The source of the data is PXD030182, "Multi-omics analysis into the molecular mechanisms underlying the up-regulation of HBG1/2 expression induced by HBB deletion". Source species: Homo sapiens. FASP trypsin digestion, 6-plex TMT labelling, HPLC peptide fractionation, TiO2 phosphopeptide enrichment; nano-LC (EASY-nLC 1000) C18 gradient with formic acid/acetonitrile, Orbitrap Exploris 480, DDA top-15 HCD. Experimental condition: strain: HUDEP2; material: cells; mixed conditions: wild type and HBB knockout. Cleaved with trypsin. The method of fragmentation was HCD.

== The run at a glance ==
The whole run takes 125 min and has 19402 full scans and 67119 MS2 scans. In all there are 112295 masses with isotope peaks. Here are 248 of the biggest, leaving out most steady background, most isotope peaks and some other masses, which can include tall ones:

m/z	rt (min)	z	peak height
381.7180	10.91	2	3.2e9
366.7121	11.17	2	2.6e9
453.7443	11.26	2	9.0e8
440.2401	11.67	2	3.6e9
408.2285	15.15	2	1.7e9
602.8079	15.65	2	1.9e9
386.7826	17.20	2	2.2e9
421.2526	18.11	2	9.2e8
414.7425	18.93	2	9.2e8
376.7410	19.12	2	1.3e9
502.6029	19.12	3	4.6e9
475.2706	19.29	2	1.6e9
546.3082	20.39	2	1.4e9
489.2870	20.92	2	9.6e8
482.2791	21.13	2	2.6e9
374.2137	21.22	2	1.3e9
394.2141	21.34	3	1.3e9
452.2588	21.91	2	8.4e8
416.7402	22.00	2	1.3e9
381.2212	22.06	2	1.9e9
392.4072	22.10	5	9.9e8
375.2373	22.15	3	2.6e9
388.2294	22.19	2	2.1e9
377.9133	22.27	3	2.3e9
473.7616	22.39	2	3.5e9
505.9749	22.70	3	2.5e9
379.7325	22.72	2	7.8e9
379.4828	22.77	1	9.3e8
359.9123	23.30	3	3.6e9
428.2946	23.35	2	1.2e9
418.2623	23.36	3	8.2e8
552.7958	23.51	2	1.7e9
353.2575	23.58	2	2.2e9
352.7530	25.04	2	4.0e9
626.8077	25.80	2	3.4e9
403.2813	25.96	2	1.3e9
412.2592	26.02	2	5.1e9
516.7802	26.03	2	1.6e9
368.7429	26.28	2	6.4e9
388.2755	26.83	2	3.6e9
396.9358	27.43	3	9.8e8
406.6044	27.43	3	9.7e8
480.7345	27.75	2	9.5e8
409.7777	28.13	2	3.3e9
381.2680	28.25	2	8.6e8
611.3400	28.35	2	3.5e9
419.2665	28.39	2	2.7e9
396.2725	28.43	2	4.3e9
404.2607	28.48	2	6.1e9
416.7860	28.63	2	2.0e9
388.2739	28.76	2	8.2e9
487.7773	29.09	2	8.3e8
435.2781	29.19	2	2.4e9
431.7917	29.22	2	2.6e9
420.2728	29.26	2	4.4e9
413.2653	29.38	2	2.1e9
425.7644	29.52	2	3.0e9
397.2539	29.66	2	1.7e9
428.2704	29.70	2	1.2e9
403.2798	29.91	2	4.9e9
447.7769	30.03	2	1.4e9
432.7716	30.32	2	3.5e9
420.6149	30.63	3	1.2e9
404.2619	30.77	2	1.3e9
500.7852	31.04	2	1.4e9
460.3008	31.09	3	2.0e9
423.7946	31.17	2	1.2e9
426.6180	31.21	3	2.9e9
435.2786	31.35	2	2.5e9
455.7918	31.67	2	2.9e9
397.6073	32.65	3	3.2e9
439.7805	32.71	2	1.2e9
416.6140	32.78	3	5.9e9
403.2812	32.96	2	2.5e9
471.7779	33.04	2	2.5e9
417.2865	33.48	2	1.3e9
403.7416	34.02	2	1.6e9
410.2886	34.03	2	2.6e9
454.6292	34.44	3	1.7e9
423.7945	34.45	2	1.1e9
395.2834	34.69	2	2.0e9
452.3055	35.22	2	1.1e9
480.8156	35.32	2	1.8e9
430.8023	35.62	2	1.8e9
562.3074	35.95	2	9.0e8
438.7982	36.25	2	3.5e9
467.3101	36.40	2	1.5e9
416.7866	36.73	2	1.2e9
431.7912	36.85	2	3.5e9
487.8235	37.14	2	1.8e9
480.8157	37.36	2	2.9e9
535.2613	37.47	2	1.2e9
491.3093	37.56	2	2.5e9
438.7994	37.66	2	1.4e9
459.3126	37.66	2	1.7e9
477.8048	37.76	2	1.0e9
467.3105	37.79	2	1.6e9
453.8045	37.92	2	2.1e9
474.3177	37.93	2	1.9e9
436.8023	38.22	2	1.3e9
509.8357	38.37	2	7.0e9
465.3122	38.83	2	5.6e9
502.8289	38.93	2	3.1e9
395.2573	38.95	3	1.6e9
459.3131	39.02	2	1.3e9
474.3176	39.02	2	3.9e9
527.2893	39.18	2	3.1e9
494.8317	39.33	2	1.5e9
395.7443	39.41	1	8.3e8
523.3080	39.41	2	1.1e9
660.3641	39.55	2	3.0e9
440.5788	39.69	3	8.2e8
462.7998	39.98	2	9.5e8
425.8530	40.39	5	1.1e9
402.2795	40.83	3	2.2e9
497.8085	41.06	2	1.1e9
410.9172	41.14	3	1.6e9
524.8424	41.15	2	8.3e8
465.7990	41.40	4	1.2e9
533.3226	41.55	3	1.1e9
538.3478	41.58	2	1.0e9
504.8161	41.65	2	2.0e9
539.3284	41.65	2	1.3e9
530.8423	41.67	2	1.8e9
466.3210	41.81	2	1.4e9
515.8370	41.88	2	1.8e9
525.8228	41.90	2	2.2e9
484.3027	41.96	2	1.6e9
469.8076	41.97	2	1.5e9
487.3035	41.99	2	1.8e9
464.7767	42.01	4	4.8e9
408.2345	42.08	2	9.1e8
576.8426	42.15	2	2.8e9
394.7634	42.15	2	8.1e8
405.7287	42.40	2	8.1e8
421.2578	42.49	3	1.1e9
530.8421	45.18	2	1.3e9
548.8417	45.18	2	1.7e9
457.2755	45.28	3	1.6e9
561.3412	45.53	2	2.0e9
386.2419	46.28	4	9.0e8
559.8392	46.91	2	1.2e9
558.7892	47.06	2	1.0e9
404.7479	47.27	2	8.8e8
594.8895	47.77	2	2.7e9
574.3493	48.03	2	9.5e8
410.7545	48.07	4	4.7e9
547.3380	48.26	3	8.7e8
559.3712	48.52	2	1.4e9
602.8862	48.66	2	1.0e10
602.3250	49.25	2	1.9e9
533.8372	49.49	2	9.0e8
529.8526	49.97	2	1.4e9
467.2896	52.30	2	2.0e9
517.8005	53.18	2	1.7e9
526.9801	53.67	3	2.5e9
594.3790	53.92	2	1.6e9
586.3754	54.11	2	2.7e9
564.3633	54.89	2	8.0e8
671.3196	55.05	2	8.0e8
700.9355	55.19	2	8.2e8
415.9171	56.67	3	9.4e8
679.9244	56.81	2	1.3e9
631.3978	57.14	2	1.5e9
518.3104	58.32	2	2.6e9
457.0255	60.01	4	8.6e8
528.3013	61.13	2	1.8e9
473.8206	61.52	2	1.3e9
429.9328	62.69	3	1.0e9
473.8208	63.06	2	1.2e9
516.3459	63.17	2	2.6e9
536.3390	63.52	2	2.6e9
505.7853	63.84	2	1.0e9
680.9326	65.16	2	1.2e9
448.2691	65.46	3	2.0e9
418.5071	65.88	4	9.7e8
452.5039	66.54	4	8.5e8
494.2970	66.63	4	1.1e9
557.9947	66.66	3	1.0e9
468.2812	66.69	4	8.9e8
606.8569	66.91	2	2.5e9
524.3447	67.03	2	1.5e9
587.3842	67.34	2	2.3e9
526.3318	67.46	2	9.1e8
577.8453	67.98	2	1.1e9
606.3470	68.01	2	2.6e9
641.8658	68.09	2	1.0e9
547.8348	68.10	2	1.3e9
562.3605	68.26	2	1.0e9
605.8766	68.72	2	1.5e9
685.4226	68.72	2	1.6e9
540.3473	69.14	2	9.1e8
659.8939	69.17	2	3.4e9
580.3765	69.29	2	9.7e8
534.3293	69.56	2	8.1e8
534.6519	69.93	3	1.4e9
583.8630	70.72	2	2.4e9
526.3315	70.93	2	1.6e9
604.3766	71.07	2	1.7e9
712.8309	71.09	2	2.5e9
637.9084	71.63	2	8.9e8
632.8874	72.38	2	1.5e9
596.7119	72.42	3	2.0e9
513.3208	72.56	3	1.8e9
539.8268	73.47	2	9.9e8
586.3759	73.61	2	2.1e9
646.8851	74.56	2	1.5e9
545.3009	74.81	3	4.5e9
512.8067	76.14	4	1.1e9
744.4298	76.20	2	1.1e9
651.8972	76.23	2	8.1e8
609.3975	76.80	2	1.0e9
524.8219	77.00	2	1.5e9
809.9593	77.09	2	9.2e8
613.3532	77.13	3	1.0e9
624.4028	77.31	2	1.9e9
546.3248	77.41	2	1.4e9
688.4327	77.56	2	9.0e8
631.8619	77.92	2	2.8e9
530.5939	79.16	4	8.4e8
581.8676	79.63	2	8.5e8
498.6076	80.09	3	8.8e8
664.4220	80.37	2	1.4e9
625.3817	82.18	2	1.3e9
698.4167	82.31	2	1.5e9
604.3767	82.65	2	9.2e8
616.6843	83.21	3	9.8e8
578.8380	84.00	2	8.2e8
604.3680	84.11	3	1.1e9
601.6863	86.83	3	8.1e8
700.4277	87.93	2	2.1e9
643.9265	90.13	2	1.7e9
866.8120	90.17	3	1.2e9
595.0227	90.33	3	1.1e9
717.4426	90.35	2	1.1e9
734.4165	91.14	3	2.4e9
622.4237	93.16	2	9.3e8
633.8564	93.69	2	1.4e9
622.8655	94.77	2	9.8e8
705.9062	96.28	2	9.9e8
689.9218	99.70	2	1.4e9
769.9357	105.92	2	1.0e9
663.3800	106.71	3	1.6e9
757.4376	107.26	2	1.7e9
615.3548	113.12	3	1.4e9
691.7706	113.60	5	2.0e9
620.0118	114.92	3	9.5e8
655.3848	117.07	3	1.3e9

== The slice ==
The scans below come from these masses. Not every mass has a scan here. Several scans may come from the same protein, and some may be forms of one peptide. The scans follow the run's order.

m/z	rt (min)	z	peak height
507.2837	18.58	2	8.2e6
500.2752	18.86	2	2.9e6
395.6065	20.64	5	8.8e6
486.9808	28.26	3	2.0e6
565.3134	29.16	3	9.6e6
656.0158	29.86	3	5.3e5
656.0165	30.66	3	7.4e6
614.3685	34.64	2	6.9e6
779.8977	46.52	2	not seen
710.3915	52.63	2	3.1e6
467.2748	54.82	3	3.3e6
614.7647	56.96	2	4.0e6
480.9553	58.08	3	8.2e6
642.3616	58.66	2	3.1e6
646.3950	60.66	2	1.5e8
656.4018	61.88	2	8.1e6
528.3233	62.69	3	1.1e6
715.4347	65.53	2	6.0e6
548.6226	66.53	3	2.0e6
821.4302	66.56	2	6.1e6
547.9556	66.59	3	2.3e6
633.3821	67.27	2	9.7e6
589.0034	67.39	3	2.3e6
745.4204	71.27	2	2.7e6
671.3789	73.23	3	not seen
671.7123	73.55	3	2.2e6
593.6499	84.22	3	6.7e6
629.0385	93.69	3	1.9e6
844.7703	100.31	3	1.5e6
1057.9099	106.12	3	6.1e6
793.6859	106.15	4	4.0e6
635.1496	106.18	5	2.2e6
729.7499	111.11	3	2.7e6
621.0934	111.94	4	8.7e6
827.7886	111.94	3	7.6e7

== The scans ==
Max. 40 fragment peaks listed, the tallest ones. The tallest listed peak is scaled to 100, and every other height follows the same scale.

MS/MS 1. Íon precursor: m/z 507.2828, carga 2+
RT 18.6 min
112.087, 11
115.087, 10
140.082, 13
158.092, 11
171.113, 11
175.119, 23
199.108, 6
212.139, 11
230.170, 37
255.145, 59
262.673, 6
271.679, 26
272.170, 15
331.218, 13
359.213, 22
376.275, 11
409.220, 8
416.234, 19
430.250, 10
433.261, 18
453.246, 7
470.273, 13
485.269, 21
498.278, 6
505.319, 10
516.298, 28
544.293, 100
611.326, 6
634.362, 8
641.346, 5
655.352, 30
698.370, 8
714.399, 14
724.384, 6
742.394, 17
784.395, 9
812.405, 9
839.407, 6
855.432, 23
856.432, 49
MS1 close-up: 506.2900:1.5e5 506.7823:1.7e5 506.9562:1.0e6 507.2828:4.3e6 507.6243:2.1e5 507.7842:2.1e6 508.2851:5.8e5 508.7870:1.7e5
Annotation:
y1 +R: 175.119
y2 +P: 272.170
y4 +PT: 470.273
y6 +GQ: 655.352
b1 +[+229.1629]-E: 359.213
b2 +G: 416.234
b3 +Q: 544.293
b4 +P: 641.346
b5 +T: 742.394
y1-NH3: 158.092
y2-NH3: 255.145
y4-NH3: 453.246
b5-H2O: 724.384
a1: 331.218
a3: 516.298
a5: 714.399
precursor-H2O++: 498.278
int. PT-CO: 171.113
int. PT: 199.108
imm R-NH3: 112.087
intact tag: 230.170
Top hit: [+229.1629]-EGQPTPR
Estimated confidence: 99%
From: Isoform 3 of Ligand-dependent corepressor (LCOR, Q96JN0-3)

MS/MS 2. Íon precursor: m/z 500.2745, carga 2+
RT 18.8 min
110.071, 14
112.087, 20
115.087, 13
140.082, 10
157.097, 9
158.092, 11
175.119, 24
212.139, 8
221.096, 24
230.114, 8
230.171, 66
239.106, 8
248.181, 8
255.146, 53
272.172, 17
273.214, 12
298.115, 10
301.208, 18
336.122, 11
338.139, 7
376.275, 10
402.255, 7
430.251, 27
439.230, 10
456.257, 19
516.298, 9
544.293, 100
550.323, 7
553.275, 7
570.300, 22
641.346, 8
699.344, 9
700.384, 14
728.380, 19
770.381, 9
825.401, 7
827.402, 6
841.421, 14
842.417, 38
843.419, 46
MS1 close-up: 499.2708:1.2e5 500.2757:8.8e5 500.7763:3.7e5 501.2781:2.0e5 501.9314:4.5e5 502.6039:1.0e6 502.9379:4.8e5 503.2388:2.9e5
Annotation:
y1 +R: 175.119
y2 +P: 272.172
y4 +PS: 456.257
y5 +N: 570.300
y6 +E: 699.344
b1 +[+229.1629]-A: 301.208
b2 +E: 430.251
b3 +N: 544.293
b4 +P: 641.346
b5 +S: 728.380
y1-NH3: 158.092
y2-NH3: 255.146
y4-NH3: 439.230
y5-NH3: 553.275
a1: 273.214
a2: 402.255
a3: 516.298
a5: 700.384
imm R-NH3: 112.087
intact tag: 230.171
Top hit: [+229.1629]-AENPSPR
Estimated confidence: 99%
From: Denticleless protein homolog (DTL, Q9NZJ0)

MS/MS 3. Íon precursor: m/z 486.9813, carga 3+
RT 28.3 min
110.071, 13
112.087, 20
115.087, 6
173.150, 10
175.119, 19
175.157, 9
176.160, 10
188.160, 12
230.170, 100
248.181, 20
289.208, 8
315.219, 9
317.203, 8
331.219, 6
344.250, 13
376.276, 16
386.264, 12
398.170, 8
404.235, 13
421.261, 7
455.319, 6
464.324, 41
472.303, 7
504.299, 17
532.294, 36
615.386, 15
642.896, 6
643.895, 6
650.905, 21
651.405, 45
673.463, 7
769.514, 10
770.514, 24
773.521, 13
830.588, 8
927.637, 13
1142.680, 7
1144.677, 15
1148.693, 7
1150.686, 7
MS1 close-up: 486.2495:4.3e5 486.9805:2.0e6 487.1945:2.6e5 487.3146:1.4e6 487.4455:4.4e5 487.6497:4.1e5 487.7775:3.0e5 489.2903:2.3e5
Annotation:
y1 +K[+229.1629]: 376.276
y3 +PK[+229.1629]: 830.588
y4 +P: 927.637
y4++: 464.324
b1 +[+229.1629]-S: 317.203
b2 +S: 404.235
b3 +Q: 532.294
a1: 289.208
a3: 504.299
intact tag: 230.170
Top hit: [+229.1629]-SSQPPK[+229.1629]K[+229.1629]
Estimated confidence: 99%
From: Isoform 3 of Ligand-dependent corepressor (LCOR, Q96JN0-3)

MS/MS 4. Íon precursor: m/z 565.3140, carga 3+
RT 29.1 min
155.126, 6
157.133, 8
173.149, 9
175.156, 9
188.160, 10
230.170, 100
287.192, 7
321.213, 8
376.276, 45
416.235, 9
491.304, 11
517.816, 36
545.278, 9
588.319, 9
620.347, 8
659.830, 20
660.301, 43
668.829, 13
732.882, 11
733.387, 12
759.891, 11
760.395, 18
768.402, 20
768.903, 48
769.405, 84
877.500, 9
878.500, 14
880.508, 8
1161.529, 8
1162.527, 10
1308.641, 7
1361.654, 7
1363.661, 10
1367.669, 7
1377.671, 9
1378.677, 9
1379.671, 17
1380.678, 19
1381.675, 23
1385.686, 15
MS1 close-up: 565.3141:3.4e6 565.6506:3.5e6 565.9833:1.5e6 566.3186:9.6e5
Annotation:
y1 +K[+229.1629]: 376.276
y2 +D: 491.304
y3 +E: 620.347
y5++ +GK[+229.1629]: 517.816
b1 +[+229.1629]-G: 287.192
b2 +E: 416.235
b3 +E: 545.278
b4 +D: 660.301
b8++: 659.830
intact tag: 230.170
Top hit: [+229.1629]-GEEDGK[+229.1629]EDK[+229.1629]
Estimated confidence: 99%
From: High mobility group nucleosome-binding domain-containing protein 5 (HMGN5, P82970)

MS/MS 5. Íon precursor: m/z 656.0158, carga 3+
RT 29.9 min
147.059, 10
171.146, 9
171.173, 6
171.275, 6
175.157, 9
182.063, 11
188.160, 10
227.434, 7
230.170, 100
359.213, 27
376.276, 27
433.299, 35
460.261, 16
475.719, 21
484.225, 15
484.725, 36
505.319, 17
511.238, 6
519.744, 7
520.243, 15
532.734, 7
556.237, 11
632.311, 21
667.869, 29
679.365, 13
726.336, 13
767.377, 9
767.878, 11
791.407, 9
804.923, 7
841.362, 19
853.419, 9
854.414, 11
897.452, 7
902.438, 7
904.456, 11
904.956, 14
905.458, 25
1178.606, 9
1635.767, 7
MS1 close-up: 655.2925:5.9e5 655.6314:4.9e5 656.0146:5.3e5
Annotation:
y1 +K[+229.1629]: 376.276
y2 +G: 433.299
y5 +NED: 791.407
y8++ +GK[+229.1629]E: 667.869
b1 +[+229.1629]-E: 359.213
b2 +T: 460.261
b4 +GD: 632.311
b10++: 767.377
y6-H2O: 902.438
intact tag: 230.170
b10++ 13C: 767.878
Top hit: [+229.1629]-ETGDGK[+229.1629]ENEDGK[+229.1629]
Estimated confidence: 99%
From: High mobility group nucleosome-binding domain-containing protein 5 (HMGN5, P82970)

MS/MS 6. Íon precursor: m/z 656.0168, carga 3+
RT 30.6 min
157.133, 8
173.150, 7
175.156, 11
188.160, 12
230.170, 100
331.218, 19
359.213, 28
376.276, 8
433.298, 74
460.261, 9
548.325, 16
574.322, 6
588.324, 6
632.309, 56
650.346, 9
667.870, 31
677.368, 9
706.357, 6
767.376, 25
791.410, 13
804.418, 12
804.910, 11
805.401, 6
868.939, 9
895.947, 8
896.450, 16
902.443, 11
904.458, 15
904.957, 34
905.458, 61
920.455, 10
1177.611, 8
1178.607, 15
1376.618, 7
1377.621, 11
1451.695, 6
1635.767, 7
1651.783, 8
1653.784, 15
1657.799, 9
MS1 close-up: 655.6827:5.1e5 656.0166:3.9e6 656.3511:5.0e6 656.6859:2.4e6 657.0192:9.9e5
The same precursor as scan 5. Shared peaks include that scan's b1, b2, b4, b10++, y1, y2, y5 and y8++.
Annotation:
y1 +K[+229.1629]: 376.276
y2 +G: 433.298
y3 +D: 548.325
y4 +E: 677.368
y5 +N: 791.410
y6 +E: 920.455
y8++ +GK[+229.1629]: 667.870
y11++ +TGD: 804.418
b1 +[+229.1629]-E: 359.213
b2 +T: 460.261
b4 +GD: 632.309
b7++ +GK[+229.1629]E: 588.324
b10++ +NED: 767.376
y6-H2O: 902.443
a1: 331.218
precursor-NH3+++: 650.346
intact tag: 230.170
Top hit: [+229.1629]-ETGDGK[+229.1629]ENEDGK[+229.1629]
Estimated confidence: 99%
From: High mobility group nucleosome-binding domain-containing protein 5 (HMGN5, P82970)

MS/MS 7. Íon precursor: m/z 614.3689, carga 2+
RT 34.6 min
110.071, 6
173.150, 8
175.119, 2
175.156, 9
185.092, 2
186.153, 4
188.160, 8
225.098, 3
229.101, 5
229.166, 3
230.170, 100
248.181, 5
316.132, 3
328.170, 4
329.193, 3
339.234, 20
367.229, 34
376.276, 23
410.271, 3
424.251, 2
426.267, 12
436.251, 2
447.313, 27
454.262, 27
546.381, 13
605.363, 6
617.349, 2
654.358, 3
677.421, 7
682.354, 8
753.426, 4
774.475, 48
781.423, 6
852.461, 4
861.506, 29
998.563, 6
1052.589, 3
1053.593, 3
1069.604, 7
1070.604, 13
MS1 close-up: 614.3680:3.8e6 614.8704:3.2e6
Annotation:
y1 +K[+229.1629]: 376.276
y2 +A: 447.313
y3 +V: 546.381
y4 +M: 677.421
y5 +P: 774.475
y6 +S: 861.506
b1 +[+229.1629]-H: 367.229
b2 +S: 454.262
b4 +PM: 682.354
b5 +V: 781.423
b6 +A: 852.461
b2-H2O: 436.251
a1: 339.234
a2: 426.267
a4: 654.358
a5: 753.426
precursor-H2O++: 605.363
int. SP: 185.092
int. PM: 229.101
int. SPM: 316.132
int. PMV: 328.170
imm H: 110.071
intact tag: 230.170
Top hit: [+229.1629]-HSPMVAK[+229.1629]
Estimated confidence: 99%
From: Ribonucleoside-diphosphate reductase large subunit (RRM1, P23921)

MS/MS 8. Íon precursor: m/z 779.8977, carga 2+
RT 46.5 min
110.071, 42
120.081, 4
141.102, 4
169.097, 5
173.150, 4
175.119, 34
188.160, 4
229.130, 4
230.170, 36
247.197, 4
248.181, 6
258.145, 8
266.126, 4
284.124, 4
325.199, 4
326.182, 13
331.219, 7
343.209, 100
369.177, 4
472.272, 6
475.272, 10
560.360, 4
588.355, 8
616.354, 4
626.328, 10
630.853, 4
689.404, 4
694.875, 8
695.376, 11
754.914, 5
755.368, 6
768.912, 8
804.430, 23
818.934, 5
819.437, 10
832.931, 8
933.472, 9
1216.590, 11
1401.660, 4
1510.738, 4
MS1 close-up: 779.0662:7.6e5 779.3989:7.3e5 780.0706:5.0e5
Annotation:
y1 +R: 175.119
y3 +PA: 343.209
y6 +PAD: 626.328
y7 +E: 755.368
b1 +[+229.1629]-T: 331.219
b3 +GS: 475.272
b4 +L: 588.355
b5 +T: 689.404
b6 +D: 804.430
b7 +E: 933.472
b10 +PAD: 1216.590
y2-NH3: 229.130
y3-H2O: 325.199
y3-NH3: 326.182
a4: 560.360
int. PA-CO: 141.102
int. PA: 169.097
int. GSL: 258.145
int. PAD: 284.124
intact tag: 230.170
Top hit: [+229.1629]-TGSLTDEPADPAR
Estimated confidence: 99%
From: Codanin-1 (CDAN1, Q8IWY9)

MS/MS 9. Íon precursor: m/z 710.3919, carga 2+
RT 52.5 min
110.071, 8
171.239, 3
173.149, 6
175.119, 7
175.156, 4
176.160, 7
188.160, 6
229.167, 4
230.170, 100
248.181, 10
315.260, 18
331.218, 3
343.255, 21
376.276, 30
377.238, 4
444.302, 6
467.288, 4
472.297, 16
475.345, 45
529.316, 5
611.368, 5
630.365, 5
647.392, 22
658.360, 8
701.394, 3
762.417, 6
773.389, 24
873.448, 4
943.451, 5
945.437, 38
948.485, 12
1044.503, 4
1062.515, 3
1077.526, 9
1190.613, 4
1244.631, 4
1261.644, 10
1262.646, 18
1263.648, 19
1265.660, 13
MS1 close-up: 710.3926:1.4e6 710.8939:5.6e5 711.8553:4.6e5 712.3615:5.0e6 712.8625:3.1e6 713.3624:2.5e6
Annotation:
y1 +K[+229.1629]: 376.276
y2 +V: 475.345
y4 +GD: 647.392
y5 +D: 762.417
y7 +GE: 948.485
y8 +E: 1077.526
b1 +[+229.1629]-L: 343.255
b2 +E: 472.297
b3 +G: 529.316
b4 +E: 658.360
b5 +D: 773.389
b7 +GD: 945.437
b8 +V: 1044.503
y4-NH3: 630.365
y6-H2O: 873.448
a1: 315.260
a2: 444.302
intact tag: 230.170
Top hit: [+229.1629]-LEGEDGDVK[+229.1629]
Estimated confidence: 99%
From: Isoform 3 of Ligand-dependent corepressor (LCOR, Q96JN0-3)

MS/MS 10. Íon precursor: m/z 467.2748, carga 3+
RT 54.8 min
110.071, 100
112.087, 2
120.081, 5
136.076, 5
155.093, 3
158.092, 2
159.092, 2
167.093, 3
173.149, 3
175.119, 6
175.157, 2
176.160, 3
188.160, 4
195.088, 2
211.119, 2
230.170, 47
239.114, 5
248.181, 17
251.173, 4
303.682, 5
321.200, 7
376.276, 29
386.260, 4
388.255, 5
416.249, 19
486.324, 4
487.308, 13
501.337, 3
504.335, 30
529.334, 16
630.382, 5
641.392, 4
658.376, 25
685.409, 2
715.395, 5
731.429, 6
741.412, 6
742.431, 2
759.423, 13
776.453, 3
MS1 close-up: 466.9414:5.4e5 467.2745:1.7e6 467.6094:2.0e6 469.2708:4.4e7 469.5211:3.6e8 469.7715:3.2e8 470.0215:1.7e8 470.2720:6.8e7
Annotation:
y1 +K[+229.1629]: 376.276
y2 +Q: 504.335
y3 +H: 641.392
y3++: 321.200
b1 +[+229.1629]-W: 416.249
b2 +L: 529.334
b3 +E: 658.376
b4 +T: 759.423
y2-H2O: 486.324
y2-NH3: 487.308
b4-H2O: 741.412
a1: 388.255
a2: 501.337
a3: 630.382
a4: 731.429
int. TH-CO: 211.119
int. TH: 239.114
imm H: 110.071
imm W: 159.092
intact tag: 230.170
Top hit: [+229.1629]-WLETHQK[+229.1629]
Estimated confidence: 99%
From: WD repeat, SAM and U-box domain-containing protein 1 (WDSUB1, Q8N9V3)

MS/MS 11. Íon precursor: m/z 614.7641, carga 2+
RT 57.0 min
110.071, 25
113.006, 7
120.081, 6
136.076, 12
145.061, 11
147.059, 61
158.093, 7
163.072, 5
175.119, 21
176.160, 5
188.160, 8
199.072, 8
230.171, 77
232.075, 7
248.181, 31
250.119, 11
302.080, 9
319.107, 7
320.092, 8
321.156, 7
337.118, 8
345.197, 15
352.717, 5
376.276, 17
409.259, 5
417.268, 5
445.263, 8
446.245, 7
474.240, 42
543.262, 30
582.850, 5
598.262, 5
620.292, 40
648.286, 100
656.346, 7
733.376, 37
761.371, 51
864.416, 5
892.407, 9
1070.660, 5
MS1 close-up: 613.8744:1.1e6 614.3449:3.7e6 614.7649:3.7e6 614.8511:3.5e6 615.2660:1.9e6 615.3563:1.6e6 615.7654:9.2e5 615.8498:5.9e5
Annotation:
y2 +GS: 163.072
y3 +C[+71.0371]: 337.118
b1 +[+229.1629]-D: 345.197
b2 +E: 474.240
b3 +C[+71.0371]: 648.286
b4 +L: 761.371
b5 +M: 892.407
y2-H2O: 145.061
y3-H2O: 319.107
a2: 446.245
a3: 620.292
a4: 733.376
a5: 864.416
int. C[+71.0371]G: 232.075
intact tag: 230.171
Top hit: [+229.1629]-DEC[+71.0371]LMC[+71.0371]GS
Estimated confidence: 90%
From: Ribonucleoside-diphosphate reductase large subunit (RRM1, P23921)

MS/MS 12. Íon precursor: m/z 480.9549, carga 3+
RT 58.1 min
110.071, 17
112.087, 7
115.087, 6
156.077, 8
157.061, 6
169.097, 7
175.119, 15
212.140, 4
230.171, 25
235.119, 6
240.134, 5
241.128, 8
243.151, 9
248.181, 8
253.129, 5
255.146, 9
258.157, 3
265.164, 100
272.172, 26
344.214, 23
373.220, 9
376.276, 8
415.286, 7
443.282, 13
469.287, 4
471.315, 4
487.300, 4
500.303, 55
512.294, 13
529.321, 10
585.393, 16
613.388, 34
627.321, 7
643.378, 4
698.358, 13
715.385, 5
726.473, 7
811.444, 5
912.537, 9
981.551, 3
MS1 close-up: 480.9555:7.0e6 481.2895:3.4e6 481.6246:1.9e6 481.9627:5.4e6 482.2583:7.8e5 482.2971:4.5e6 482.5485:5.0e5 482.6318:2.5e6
Annotation:
y1 +R: 175.119
y2 +P: 272.172
y4 +TR: 529.321
y4++: 265.164
y6 +AD: 715.385
b1 +[+229.1629]-N: 344.214
b2 +V: 443.282
b3 +G: 500.303
b4 +L: 613.388
b5 +L: 726.473
b7 +AD: 912.537
y2-NH3: 255.146
y4-NH3: 512.294
y5-NH3: 627.321
y6-NH3: 698.358
y7-NH3: 811.444
y9-NH3: 981.551
a2: 415.286
a4: 585.393
int. TR: 258.157
imm R-NH3: 112.087
intact tag: 230.171
Top hit: [+229.1629]-NVGLLADTRPR
Estimated confidence: 99%
From: Codanin-1 (CDAN1, Q8IWY9)

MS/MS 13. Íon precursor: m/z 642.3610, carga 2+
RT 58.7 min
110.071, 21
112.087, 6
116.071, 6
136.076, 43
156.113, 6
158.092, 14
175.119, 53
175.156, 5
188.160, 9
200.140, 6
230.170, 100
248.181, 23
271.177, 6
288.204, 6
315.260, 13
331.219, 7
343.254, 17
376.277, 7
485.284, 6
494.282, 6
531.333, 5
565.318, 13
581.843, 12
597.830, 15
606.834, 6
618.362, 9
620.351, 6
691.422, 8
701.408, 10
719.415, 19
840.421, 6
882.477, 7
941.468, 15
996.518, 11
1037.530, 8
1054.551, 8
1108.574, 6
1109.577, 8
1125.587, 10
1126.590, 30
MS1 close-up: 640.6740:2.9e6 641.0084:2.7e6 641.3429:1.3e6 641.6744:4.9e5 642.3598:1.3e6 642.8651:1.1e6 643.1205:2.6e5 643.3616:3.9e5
Annotation:
y1 +R: 175.119
y2 +L: 288.204
y7: 840.421
y8 +T: 941.468
b1 +[+229.1629]-L: 343.254
b3 +TS: 531.333
b4 +S: 618.362
b5 +T: 719.415
b6 +Y: 882.477
b7 +N: 996.518
y1-NH3: 158.092
y2-NH3: 271.177
b5-H2O: 701.408
a1: 315.260
a5: 691.422
imm R-NH3: 112.087
imm Y: 136.076
intact tag: 230.170
Top hit: [+229.1629]-LTSSTYNLR
Estimated confidence: 99%
From: Isoform 3 of Ligand-dependent corepressor (LCOR, Q96JN0-3)

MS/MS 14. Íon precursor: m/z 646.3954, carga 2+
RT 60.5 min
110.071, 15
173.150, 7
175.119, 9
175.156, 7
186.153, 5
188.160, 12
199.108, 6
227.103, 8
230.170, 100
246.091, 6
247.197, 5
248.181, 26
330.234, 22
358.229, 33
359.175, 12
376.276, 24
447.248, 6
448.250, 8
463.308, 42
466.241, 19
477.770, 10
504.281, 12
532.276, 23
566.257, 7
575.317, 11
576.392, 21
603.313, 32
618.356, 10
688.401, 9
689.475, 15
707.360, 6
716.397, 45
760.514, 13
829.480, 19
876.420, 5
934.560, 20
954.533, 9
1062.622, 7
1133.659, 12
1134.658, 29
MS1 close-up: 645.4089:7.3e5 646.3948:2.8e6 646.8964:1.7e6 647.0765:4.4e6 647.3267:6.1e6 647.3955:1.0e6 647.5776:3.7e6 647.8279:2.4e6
Annotation:
y1 +K[+229.1629]: 376.276
y2 +S: 463.308
y3 +I: 576.392
y4 +L: 689.475
y5 +A: 760.514
y6 +C[+71.0371]: 934.560
b1 +[+229.1629]-Q: 358.229
b2 +C[+71.0371]: 532.276
b3 +A: 603.313
b4 +L: 716.397
b5 +I: 829.480
a1: 330.234
a2: 504.281
a3: 575.317
a4: 688.401
int. C[+71.0371]A: 246.091
int. C[+71.0371]AL: 359.175
intact tag: 230.170
Top hit: [+229.1629]-QC[+71.0371]ALISK[+229.1629]
Estimated confidence: 80%
Runners-up: [+229.1629]-QC[+71.0371]ALLSK[+229.1629] - 5%
From: Ribonucleoside-diphosphate reductase large subunit (RRM1, P23921) (or a close relative)

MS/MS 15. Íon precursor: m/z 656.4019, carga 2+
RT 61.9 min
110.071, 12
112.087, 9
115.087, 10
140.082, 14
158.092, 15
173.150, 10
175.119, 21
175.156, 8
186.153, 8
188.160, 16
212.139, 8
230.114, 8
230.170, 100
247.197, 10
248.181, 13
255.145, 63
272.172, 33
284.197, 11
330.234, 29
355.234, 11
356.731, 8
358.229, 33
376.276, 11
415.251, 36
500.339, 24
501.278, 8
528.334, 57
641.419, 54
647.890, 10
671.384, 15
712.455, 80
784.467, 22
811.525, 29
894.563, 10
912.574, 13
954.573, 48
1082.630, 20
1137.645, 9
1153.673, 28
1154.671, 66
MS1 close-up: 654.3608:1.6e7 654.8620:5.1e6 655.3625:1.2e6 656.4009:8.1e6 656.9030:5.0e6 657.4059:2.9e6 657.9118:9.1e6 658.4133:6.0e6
Annotation:
y1 +R: 175.119
y2 +P: 272.172
y4 +TQ: 501.278
y6 +AV: 671.384
y7 +I: 784.467
y9 +GI: 954.573
b1 +[+229.1629]-Q: 358.229
b2 +G: 415.251
b3 +I: 528.334
b4 +I: 641.419
b5 +A: 712.455
b6 +V: 811.525
b7 +T: 912.574
y1-NH3: 158.092
y2-NH3: 255.145
b7-H2O: 894.563
a1: 330.234
a3: 500.339
precursor-NH3++: 647.890
int. TQ: 230.114
int. GII: 284.197
int. GIIA: 355.234
imm R-NH3: 112.087
intact tag: 230.170
Top hit: [+229.1629]-QGIIAVTQPR
Estimated confidence: 99%
From: ATP-dependent RNA helicase DHX33 (DHX33, Q9H6R0)

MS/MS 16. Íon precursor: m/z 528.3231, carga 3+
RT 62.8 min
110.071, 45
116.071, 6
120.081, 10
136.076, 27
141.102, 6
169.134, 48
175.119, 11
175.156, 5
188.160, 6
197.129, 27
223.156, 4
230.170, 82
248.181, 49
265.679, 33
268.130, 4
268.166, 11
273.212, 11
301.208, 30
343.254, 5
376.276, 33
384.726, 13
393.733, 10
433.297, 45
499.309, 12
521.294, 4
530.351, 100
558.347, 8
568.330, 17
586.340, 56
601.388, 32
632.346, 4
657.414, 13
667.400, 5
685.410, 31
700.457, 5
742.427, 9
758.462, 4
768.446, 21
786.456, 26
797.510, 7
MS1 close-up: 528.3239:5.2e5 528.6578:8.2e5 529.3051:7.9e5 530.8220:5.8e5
Annotation:
y1 +K[+229.1629]: 376.276
y2 +G: 433.297
y3 +P: 530.351
y3++: 265.679
y4 +A: 601.388
y5 +V: 700.457
y6 +P: 797.510
b1 +[+229.1629]-A: 301.208
b3 +PT: 499.309
b4 +S: 586.340
b5 +V: 685.410
b6 +T: 786.456
b4-H2O: 568.330
b5-H2O: 667.400
b6-H2O: 768.446
a1: 273.212
a4: 558.347
a5: 657.414
a6: 758.462
int. PV-CO: 169.134
int. PV: 197.129
int. PVA: 268.166
intact tag: 230.170
Top hit: [+229.1629]-APTSVTPVAPGK[+229.1629]
Estimated confidence: 99%
From: mRNA-decapping enzyme 1B (DCP1B, Q8IZD4)

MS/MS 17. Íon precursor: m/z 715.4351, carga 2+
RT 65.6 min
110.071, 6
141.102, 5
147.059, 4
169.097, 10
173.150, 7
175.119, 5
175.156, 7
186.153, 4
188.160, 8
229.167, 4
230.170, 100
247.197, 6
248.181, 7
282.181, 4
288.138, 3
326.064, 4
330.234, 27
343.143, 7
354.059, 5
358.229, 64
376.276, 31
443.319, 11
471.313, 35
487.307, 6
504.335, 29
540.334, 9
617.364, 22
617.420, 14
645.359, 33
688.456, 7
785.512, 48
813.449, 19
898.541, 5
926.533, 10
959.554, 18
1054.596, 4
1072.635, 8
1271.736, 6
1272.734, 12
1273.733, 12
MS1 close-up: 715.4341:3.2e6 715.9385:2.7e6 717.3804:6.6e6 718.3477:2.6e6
Annotation:
y1 +K[+229.1629]: 376.276
y2 +Q: 504.335
y3 +I: 617.420
y4 +A: 688.456
y5 +P: 785.512
y6 +C[+71.0371]: 959.554
y7 +L: 1072.635
b1 +[+229.1629]-Q: 358.229
b2 +L: 471.313
b3 +C[+71.0371]: 645.359
b5 +PA: 813.449
b6 +I: 926.533
b7 +Q: 1054.596
y2-NH3: 487.307
a1: 330.234
a2: 443.319
a3: 617.364
a6: 898.541
int. PA-CO: 141.102
int. PA: 169.097
int. PAI: 282.181
int. LC[+71.0371]: 288.138
int. C[+71.0371]PA: 343.143
intact tag: 230.170
Top hit: [+229.1629]-QLC[+71.0371]PAIQK[+229.1629]
Estimated confidence: 90%
From: mRNA-decapping enzyme 1B (DCP1B, Q8IZD4)

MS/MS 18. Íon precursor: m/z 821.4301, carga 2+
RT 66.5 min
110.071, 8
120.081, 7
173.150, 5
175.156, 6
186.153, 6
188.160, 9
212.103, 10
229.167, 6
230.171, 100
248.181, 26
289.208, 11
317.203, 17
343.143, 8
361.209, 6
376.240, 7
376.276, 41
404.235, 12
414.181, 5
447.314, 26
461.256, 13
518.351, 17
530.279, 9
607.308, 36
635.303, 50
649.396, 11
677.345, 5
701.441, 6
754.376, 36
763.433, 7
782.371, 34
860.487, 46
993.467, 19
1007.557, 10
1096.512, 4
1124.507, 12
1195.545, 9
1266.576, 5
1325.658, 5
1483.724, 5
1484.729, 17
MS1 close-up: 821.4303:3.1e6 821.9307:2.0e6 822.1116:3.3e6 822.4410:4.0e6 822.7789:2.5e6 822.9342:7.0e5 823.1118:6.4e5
Annotation:
y1 +K[+229.1629]: 376.276
y2 +A: 447.314
y3 +A: 518.351
y4 +M: 649.396
y5 +N: 763.433
y6 +P: 860.487
y7 +F: 1007.557
y10 +SGC[+71.0371]: 1325.658
b1 +[+229.1629]-S: 317.203
b2 +S: 404.235
b3 +G: 461.256
b4 +C[+71.0371]: 635.303
b5 +F: 782.371
b7 +PN: 993.467
b8 +M: 1124.507
b9 +A: 1195.545
b10 +A: 1266.576
a1: 289.208
a2: 376.240
a4: 607.308
a5: 754.376
a8: 1096.512
int. PN: 212.103
int. PNM: 343.143
int. PNMA: 414.181
imm F: 120.081
intact tag: 230.171
Top hit: [+229.1629]-SSGC[+71.0371]FPNMAAK[+229.1629]
Estimated confidence: 90%
From: Far upstream element-binding protein 3 (FUBP3, Q96I24)

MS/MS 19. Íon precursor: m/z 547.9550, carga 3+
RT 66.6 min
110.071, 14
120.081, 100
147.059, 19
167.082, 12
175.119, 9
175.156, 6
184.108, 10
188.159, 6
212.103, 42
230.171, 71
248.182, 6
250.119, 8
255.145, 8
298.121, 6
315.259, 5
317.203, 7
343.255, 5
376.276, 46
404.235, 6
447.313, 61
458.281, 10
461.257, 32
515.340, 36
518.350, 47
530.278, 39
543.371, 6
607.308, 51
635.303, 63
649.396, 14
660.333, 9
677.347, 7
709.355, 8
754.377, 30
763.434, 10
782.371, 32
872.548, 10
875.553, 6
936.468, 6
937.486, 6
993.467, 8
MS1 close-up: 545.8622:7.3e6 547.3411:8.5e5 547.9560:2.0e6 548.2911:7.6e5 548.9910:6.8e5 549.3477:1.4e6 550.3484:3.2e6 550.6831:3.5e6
Same neutral mass as scan 18, at another charge and at about the same time. The peaks in common include that scan's b4, b5, b7, y1, y2, y3, y4 and y5.
Annotation:
y1 +K[+229.1629]: 376.276
y2 +A: 447.313
y3 +A: 518.350
y4 +M: 649.396
y5 +N: 763.434
b1 +[+229.1629]-S: 317.203
b2 +S: 404.235
b3 +G: 461.257
b4 +C[+71.0371]: 635.303
b5 +F: 782.371
b7 +PN: 993.467
a4: 607.308
a5: 754.377
int. PN-CO: 184.108
int. PN: 212.103
imm F: 120.081
intact tag: 230.171
Top hit: [+229.1629]-SSGC[+71.0371]FPNMAAK[+229.1629]
Estimated confidence: 90%
From: Far upstream element-binding protein 3 (FUBP3, Q96I24)

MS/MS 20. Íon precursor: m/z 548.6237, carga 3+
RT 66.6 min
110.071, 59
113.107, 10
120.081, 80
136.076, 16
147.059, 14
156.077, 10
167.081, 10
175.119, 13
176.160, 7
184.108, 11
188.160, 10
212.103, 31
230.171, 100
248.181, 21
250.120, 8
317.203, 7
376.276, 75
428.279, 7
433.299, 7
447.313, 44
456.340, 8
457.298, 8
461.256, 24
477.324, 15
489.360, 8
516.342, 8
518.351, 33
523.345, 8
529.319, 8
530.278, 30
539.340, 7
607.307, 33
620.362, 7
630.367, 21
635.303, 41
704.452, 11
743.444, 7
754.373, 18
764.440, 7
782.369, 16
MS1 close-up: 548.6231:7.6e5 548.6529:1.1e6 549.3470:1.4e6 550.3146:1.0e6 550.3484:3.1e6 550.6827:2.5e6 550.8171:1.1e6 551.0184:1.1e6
Annotation:
y1 +K[+229.1629]: 376.276
y2 +A: 447.313
y3 +A: 518.351
b1 +[+229.1629]-S: 317.203
b3 +SG: 461.256
b4 +C[+71.0371]: 635.303
b5 +F: 782.369
a4: 607.307
a5: 754.373
imm F: 120.081
intact tag: 230.171
Top hit: [+229.1629]-SSGC[+71.0371]FPNMAAK[+229.1629] at M+2
Estimated confidence: 90%
From: Far upstream element-binding protein 3 (FUBP3, Q96I24)

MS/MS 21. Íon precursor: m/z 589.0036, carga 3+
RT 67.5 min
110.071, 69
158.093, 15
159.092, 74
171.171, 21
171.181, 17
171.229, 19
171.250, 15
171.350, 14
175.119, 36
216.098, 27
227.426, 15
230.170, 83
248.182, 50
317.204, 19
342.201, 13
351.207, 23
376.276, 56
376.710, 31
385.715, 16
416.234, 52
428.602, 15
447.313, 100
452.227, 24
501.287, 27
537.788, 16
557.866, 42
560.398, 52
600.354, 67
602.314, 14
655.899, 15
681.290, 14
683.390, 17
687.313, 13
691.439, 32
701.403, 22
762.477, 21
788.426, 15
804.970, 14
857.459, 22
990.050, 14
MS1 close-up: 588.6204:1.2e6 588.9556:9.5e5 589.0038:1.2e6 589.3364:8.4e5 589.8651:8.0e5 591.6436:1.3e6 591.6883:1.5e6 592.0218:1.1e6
Annotation:
y1 +K[+229.1629]: 376.276
y2 +A: 447.313
y3 +L: 560.398
y4 +M: 691.439
y5 +A: 762.477
b1 +[+229.1629]-S: 317.204
b3 +PS: 501.287
b4 +V: 600.354
b5 +T: 701.403
b6 +S: 788.426
b5-H2O: 683.390
b7-H2O: 857.459
intact tag: 230.170
Top hit: [+229.1629]-SPSVTSSQAMLAK[+229.1629]
Estimated confidence: 99%
From: Zinc finger protein 280D (ZNF280D, Q6N043)

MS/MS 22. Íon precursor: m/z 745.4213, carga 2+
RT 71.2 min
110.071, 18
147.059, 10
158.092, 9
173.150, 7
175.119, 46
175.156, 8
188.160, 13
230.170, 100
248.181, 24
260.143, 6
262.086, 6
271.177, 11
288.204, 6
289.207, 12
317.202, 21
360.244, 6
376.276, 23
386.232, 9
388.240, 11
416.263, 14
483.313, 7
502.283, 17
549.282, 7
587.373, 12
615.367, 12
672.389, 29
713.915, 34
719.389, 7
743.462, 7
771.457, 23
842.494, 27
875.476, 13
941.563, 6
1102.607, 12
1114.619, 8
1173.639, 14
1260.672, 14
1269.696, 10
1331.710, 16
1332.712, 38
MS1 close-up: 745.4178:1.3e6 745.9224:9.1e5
Annotation:
y1 +R: 175.119
y2 +I: 288.204
y4 +SC[+71.0371]: 549.282
y6 +AV: 719.389
y8 +GV: 875.476
y11 +GGI: 1102.607
y12 +A: 1173.639
b1 +[+229.1629]-S: 317.202
b2 +A: 388.240
b4 +GG: 502.283
b5 +I: 615.367
b6 +G: 672.389
b7 +V: 771.457
b8 +A: 842.494
b9 +V: 941.563
y1-NH3: 158.092
y2-NH3: 271.177
a1: 289.207
a2: 360.244
a5: 587.373
a7: 743.462
int. SC[+71.0371]: 262.086
intact tag: 230.170
Top hit: [+229.1629]-SAGGIGVAVSC[+71.0371]IR
Estimated confidence: 90%
From: Ribonucleoside-diphosphate reductase large subunit (RRM1, P23921)

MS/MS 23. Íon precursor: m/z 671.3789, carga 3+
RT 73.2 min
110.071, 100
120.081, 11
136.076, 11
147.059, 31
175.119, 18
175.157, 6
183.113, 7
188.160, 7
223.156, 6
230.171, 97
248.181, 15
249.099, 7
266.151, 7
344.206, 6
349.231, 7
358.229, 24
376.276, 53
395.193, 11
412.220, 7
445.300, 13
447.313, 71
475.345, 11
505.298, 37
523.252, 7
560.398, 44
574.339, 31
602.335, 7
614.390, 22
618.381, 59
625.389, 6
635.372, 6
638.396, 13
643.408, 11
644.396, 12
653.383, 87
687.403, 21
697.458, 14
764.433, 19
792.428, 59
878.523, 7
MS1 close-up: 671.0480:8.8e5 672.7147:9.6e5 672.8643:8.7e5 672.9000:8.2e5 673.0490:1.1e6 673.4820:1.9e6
Annotation:
y1 +K[+229.1629]: 376.276
y2 +A: 447.313
y3 +L: 560.398
y4 +H: 697.458
y4++: 349.231
b1 +[+229.1629]-Q: 358.229
b2 +F: 505.298
b3 +L: 618.381
b4 +C[+71.0371]: 792.428
a4: 764.433
int. PPA: 266.151
int. PPAE: 395.193
int. PPAEQ: 523.252
imm H: 110.071
imm F: 120.081
intact tag: 230.171
Top hit: [+229.1629]-QFLC[+71.0371]PPAEQHLAK[+229.1629] at M+1
Estimated confidence: 90%
From: Codanin-1 (CDAN1, Q8IWY9)

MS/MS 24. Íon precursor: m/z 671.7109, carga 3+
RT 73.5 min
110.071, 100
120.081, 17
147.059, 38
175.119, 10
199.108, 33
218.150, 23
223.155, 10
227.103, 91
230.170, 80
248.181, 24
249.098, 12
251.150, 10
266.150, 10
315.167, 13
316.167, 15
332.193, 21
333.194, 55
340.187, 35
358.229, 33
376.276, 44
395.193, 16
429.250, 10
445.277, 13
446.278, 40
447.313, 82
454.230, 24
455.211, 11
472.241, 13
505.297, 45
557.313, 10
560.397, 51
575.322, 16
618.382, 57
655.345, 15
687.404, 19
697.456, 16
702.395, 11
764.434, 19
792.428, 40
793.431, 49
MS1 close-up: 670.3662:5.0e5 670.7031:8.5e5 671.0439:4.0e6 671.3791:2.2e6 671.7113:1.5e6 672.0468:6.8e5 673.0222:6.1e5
Annotation:
y1 +K[+229.1629]: 376.276
y2 +A: 447.313
y3 +L: 560.397
y4 +H: 697.456
b1 +[+229.1629]-Q: 358.229
b2 +F: 505.297
b3 +L: 618.382
b4 +C[+71.0371]: 792.428
a4: 764.434
int. PPA: 266.150
int. PPAE: 395.193
imm H: 110.071
imm F: 120.081
intact tag: 230.170
b4 13C: 793.431
Top hit: [+229.1629]-QFLC[+71.0371]PPAEQHLAK[+229.1629] at M+2
Estimated confidence: 70%
Runners-up: [+229.1629]-QFLC[+71.0371]PPAEQ[+0.9840]HLAK[+229.1629] at M+1 - 20%
From: Codanin-1 (CDAN1, Q8IWY9)

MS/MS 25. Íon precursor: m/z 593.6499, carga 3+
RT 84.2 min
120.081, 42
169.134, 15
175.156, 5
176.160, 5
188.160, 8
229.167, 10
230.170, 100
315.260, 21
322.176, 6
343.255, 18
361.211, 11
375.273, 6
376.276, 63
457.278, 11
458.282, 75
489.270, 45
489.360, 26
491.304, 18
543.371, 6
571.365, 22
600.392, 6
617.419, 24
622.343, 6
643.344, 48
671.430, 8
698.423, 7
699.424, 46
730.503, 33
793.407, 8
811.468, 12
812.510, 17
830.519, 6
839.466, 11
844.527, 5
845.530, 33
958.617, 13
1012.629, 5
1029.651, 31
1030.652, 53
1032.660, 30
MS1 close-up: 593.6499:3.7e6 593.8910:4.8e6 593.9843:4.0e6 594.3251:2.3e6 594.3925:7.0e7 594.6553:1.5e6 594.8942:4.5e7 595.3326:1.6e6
Annotation:
y1 +K[+229.1629]: 376.276
y2 +D: 491.304
y3 +M: 622.343
y5 +GN: 793.407
b1 +[+229.1629]-M: 361.211
b2 +Q: 489.270
b4 +PG: 643.344
b6 +PV: 839.466
a6: 811.468
imm F: 120.081
intact tag: 230.170
Top hit: [+229.1629]-MQPGPVFGNMDK[+229.1629]
Estimated confidence: 99%
From: VIP36-like protein (LMAN2L, Q9H0V9)

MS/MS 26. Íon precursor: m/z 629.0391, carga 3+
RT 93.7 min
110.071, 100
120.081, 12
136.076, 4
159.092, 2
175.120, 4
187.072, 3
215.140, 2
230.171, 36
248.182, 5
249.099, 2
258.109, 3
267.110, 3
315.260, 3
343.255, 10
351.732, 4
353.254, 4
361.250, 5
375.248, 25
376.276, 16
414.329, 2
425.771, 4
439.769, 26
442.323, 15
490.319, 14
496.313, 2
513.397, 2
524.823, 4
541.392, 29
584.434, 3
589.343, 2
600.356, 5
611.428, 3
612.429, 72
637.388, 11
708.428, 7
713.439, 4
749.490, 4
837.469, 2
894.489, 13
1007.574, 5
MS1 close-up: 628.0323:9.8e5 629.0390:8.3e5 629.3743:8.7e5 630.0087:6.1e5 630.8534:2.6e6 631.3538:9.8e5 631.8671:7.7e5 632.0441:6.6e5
Annotation:
y1 +K[+229.1629]: 376.276
y2 +N: 490.319
y3 +F: 637.388
y4 +A: 708.428
y5 +E: 837.469
y6 +G: 894.489
y7 +L: 1007.574
b1 +[+229.1629]-L: 343.255
b2 +V: 442.323
b3 +V: 541.392
b4 +A: 612.429
b5 +H: 749.490
b5++: 375.248
b6++ +E: 439.769
b7++ +L: 496.313
b8++ +G: 524.823
b9++ +E: 589.343
a1: 315.260
a2: 414.329
a3: 513.397
a4: 584.434
int. GE: 187.072
int. HE-H2O: 249.099
int. GEA: 258.109
int. HE: 267.110
imm H: 110.071
imm F: 120.081
intact tag: 230.171
Top hit: [+229.1629]-LVVAHELGEAFNK[+229.1629]
Estimated confidence: 99%
From: Tetratricopeptide repeat protein 28 (TTC28, Q96AY4)

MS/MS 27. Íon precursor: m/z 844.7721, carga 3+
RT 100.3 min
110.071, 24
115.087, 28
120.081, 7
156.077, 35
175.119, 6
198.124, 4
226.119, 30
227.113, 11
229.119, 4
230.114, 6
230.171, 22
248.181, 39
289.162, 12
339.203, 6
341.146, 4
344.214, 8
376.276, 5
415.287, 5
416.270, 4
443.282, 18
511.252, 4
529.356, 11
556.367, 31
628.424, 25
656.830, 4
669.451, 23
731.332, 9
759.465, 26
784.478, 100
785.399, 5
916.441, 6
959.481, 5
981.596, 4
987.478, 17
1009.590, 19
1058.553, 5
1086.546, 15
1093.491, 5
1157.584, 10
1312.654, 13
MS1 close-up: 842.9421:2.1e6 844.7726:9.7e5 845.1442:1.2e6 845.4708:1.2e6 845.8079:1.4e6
Annotation:
y1 +R: 175.119
y2 +N: 289.162
y6: 731.332
y9 +SFQ: 1093.491
b2 +[+229.1629]-VS: 416.270
b3 +L: 529.356
b4 +V: 628.424
b5 +M: 759.465
imm F: 120.081
intact tag: 230.171
Top hit: [+229.1629]-VSLVMPPSTQAVSFQPETDNR
Estimated confidence: 90%
From: Codanin-1 (CDAN1, Q8IWY9)

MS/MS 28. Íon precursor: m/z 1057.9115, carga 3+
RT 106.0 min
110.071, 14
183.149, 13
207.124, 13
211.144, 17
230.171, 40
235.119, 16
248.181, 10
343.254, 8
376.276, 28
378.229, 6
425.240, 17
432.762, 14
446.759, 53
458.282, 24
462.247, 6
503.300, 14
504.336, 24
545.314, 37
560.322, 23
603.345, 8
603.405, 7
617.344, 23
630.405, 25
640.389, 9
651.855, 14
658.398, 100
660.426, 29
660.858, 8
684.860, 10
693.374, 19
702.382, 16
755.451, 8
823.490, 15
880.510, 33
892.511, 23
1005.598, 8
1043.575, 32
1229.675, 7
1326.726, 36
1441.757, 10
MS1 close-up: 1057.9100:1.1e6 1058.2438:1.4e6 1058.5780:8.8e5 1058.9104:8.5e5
Annotation:
y1 +K[+229.1629]: 376.276
y2 +Q: 504.336
y3 +V: 603.405
y4 +G: 660.426
y5 +Y: 823.490
y6 +G: 880.510
y7 +Y: 1043.575
y9 +SV: 1229.675
y10 +P: 1326.726
y11 +D: 1441.757
b1 +[+229.1629]-I: 343.254
b2 +D: 458.282
b3 +S: 545.314
b4 +I: 658.398
b5 +P: 755.451
b6 +H: 892.511
b6++: 446.759
b7 +L: 1005.598
b7++: 503.300
b8++ +N: 560.322
b9++ +N: 617.344
b10++ +S: 660.858
b4-H2O: 640.389
b10-H2O++: 651.855
b11-H2O++: 702.382
a4: 630.405
int. IP-CO: 183.149
int. PH-CO: 207.124
int. IP: 211.144
int. PH: 235.119
int. PLVD: 425.240
int. PHLN: 462.247
imm H: 110.071
intact tag: 230.171
Top hit: [+229.1629]-IDSIPHLNNSTPLVDPSVYGYGVQK[+229.1629]
Estimated confidence: 99%
From: Far upstream element-binding protein 3 (FUBP3, Q96I24)

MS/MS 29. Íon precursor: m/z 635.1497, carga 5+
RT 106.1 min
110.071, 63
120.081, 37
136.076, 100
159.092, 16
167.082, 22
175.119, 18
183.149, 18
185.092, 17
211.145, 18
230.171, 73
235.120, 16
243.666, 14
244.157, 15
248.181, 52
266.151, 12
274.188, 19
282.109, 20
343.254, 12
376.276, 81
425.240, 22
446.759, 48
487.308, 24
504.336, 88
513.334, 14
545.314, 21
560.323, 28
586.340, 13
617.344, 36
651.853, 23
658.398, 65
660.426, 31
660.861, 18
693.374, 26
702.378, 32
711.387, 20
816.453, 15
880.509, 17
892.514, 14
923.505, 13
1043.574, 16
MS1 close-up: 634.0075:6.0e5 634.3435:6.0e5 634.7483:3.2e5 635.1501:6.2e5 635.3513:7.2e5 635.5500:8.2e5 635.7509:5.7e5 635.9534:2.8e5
Same neutral mass as scan 28, at another charge and at about the same time. Shared peaks include that scan's b8++, b9++, b10++, y1, y2, y4, y6 and y7.
Annotation:
y1 +K[+229.1629]: 376.276
y2 +Q: 504.336
y4 +GV: 660.426
y6 +GY: 880.509
y7 +Y: 1043.574
b1 +[+229.1629]-I: 343.254
b3 +DS: 545.314
b4 +I: 658.398
b6 +PH: 892.514
b6++: 446.759
b8++ +LN: 560.323
b9++ +N: 617.344
b10++ +S: 660.861
b11++ +T: 711.387
b13++ +PL: 816.453
b15++ +VD: 923.505
y2-NH3: 487.308
y2-NH3++: 244.157
b10-H2O++: 651.853
b11-H2O++: 702.378
int. PS-H2O: 167.082
int. IP-CO: 183.149
int. PS: 185.092
int. IP: 211.145
int. PH: 235.120
int. PLVD: 425.240
imm H: 110.071
imm Y: 136.076
intact tag: 230.171
Top hit: [+229.1629]-IDSIPHLNNSTPLVDPSVYGYGVQK[+229.1629]
Estimated confidence: 99%
From: Far upstream element-binding protein 3 (FUBP3, Q96I24)

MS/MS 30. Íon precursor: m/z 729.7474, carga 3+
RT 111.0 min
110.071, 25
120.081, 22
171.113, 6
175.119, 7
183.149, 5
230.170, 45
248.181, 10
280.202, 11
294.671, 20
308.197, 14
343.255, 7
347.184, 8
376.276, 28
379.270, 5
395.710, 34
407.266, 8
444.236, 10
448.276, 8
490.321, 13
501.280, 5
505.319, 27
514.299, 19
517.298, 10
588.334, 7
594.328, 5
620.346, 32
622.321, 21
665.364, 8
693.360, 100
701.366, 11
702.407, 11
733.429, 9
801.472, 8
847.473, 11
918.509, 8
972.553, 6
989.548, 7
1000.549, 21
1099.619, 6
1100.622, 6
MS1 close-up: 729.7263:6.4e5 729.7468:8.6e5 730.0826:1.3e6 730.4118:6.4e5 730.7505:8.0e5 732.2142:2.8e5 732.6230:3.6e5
Annotation: -
Top hit: no peptide assigned

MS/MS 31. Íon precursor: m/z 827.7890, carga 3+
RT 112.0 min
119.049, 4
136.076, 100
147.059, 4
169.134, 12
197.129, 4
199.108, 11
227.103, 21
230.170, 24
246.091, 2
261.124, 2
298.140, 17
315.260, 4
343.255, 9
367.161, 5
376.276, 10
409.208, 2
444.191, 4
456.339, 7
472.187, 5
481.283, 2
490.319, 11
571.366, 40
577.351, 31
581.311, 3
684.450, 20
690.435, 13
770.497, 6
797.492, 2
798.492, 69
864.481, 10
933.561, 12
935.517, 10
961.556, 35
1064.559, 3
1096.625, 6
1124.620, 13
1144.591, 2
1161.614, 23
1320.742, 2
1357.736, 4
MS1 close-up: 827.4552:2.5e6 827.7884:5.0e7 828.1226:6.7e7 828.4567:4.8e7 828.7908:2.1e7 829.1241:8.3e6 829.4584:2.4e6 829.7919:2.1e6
Annotation:
y1 +K[+229.1629]: 376.276
y2 +N: 490.319
y3 +S: 577.351
y4 +L: 690.435
y5 +C[+71.0371]: 864.481
y6 +A: 935.517
y7 +E: 1064.559
y8 +P: 1161.614
y8++: 581.311
y10 +PV: 1357.736
b1 +[+229.1629]-I: 343.255
b2 +I: 456.339
b3 +D: 571.366
b4 +I: 684.450
b5 +N: 798.492
b6 +Y: 961.556
b7 +Y: 1124.620
b9 +PV: 1320.742
y8-NH3: 1144.591
a1: 315.260
a5: 770.497
a6: 933.561
a7: 1096.625
int. PV-CO: 169.134
int. PV: 197.129
int. PE-CO: 199.108
int. PE: 227.103
int. AC[+71.0371]: 246.091
int. YP: 261.124
int. PEA: 298.140
int. PEAC[+71.0371]: 472.187
imm Y: 136.076
intact tag: 230.170
Top hit: [+229.1629]-IIDINYYPVPEAC[+71.0371]LSNK[+229.1629]
Estimated confidence: 90%
From: Ribonucleoside-diphosphate reductase large subunit (RRM1, P23921)

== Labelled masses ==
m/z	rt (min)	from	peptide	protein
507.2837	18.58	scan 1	[+229.1629]-EGQPTPR	LCOR
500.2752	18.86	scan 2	[+229.1629]-AENPSPR	DTL
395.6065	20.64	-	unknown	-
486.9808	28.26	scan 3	[+229.1629]-SSQPPK[+229.1629]K[+229.1629]	LCOR
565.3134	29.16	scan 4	[+229.1629]-GEEDGK[+229.1629]EDK[+229.1629]	HMGN5
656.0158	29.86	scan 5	[+229.1629]-ETGDGK[+229.1629]ENEDGK[+229.1629]	HMGN5
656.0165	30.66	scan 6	[+229.1629]-ETGDGK[+229.1629]ENEDGK[+229.1629]	HMGN5
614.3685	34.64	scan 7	[+229.1629]-HSPMVAK[+229.1629]	RRM1
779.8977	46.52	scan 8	[+229.1629]-TGSLTDEPADPAR	CDAN1
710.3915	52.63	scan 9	[+229.1629]-LEGEDGDVK[+229.1629]	LCOR
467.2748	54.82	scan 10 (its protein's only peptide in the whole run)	[+229.1629]-WLETHQK[+229.1629]	WDSUB1 (rests on one peptide)
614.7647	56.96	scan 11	[+229.1629]-DEC[+71.0371]LMC[+71.0371]GS	RRM1
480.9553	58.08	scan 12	[+229.1629]-NVGLLADTRPR	CDAN1
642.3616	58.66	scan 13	[+229.1629]-LTSSTYNLR	LCOR
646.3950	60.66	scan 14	[+229.1629]-QC[+71.0371]ALISK[+229.1629] (I or L uncertain)	RRM1 (or a close relative)
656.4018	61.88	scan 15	[+229.1629]-QGIIAVTQPR	DHX33
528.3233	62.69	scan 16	[+229.1629]-APTSVTPVAPGK[+229.1629]	DCP1B
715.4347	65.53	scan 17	[+229.1629]-QLC[+71.0371]PAIQK[+229.1629]	DCP1B
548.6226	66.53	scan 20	[+229.1629]-SSGC[+71.0371]FPNMAAK[+229.1629] at M+2	FUBP3
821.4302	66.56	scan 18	[+229.1629]-SSGC[+71.0371]FPNMAAK[+229.1629]	FUBP3
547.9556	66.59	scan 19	[+229.1629]-SSGC[+71.0371]FPNMAAK[+229.1629]	FUBP3
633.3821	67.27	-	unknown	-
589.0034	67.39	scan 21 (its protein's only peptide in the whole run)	[+229.1629]-SPSVTSSQAMLAK[+229.1629]	ZNF280D (rests on one peptide)
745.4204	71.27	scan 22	[+229.1629]-SAGGIGVAVSC[+71.0371]IR	RRM1
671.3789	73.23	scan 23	[+229.1629]-QFLC[+71.0371]PPAEQHLAK[+229.1629] at M+1	CDAN1
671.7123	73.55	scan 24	[+229.1629]-QFLC[+71.0371]PPAEQHLAK[+229.1629] at M+2 (uncertain)	CDAN1
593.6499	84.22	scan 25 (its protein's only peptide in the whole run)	[+229.1629]-MQPGPVFGNMDK[+229.1629]	LMAN2L (rests on one peptide)
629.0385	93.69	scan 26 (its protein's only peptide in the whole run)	[+229.1629]-LVVAHELGEAFNK[+229.1629]	TTC28 (rests on one peptide)
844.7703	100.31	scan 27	[+229.1629]-VSLVMPPSTQAVSFQPETDNR	CDAN1
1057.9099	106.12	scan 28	[+229.1629]-IDSIPHLNNSTPLVDPSVYGYGVQK[+229.1629]	FUBP3
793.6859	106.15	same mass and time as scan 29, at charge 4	[+229.1629]-IDSIPHLNNSTPLVDPSVYGYGVQK[+229.1629]	FUBP3
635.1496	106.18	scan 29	[+229.1629]-IDSIPHLNNSTPLVDPSVYGYGVQK[+229.1629]	FUBP3
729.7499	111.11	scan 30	unknown	-
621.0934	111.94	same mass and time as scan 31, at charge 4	[+229.1629]-IIDINYYPVPEAC[+71.0371]LSNK[+229.1629]	RRM1
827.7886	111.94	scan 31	[+229.1629]-IIDINYYPVPEAC[+71.0371]LSNK[+229.1629]	RRM1

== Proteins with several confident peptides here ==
- Scans 1, 3, 9 and 13: 4 peptides of Isoform 3 of Ligand-dependent corepressor (LCOR, Q96JN0-3). These scans cover residues 773-781, 1036-1044, 1131-1137 and 1443-1449 of its 1557 residues.
- Scans 4, 5 and 6: 2 peptides of High mobility group nucleosome-binding domain-containing protein 5 (HMGN5, P82970). These scans cover residues 153-161 and 204-215 of its 282 residues.
- Scans 7, 11, 14, 22 and 31: 5 peptides of Ribonucleoside-diphosphate reductase large subunit (RRM1, P23921). These scans cover residues 112-118, 237-256, 480-496 and 785-792 of its 792 residues. 1 of the peptides could also come from a close relative.
- Scans 8, 12, 23, 24 and 27: 4 peptides of Codanin-1 (CDAN1, Q8IWY9). These scans cover residues 283-295, 420-440, 1068-1080 and 1139-1149 of its 1227 residues.
- Scans 16 and 17: 2 peptides of mRNA-decapping enzyme 1B (DCP1B, Q8IZD4). These scans cover residues 289-296 and 387-398 of its 617 residues.
- Scans 18, 19, 20, 28 and 29: 2 peptides of Far upstream element-binding protein 3 (FUBP3, Q96I24). These scans cover residues 33-57 and 457-467 of its 572 residues.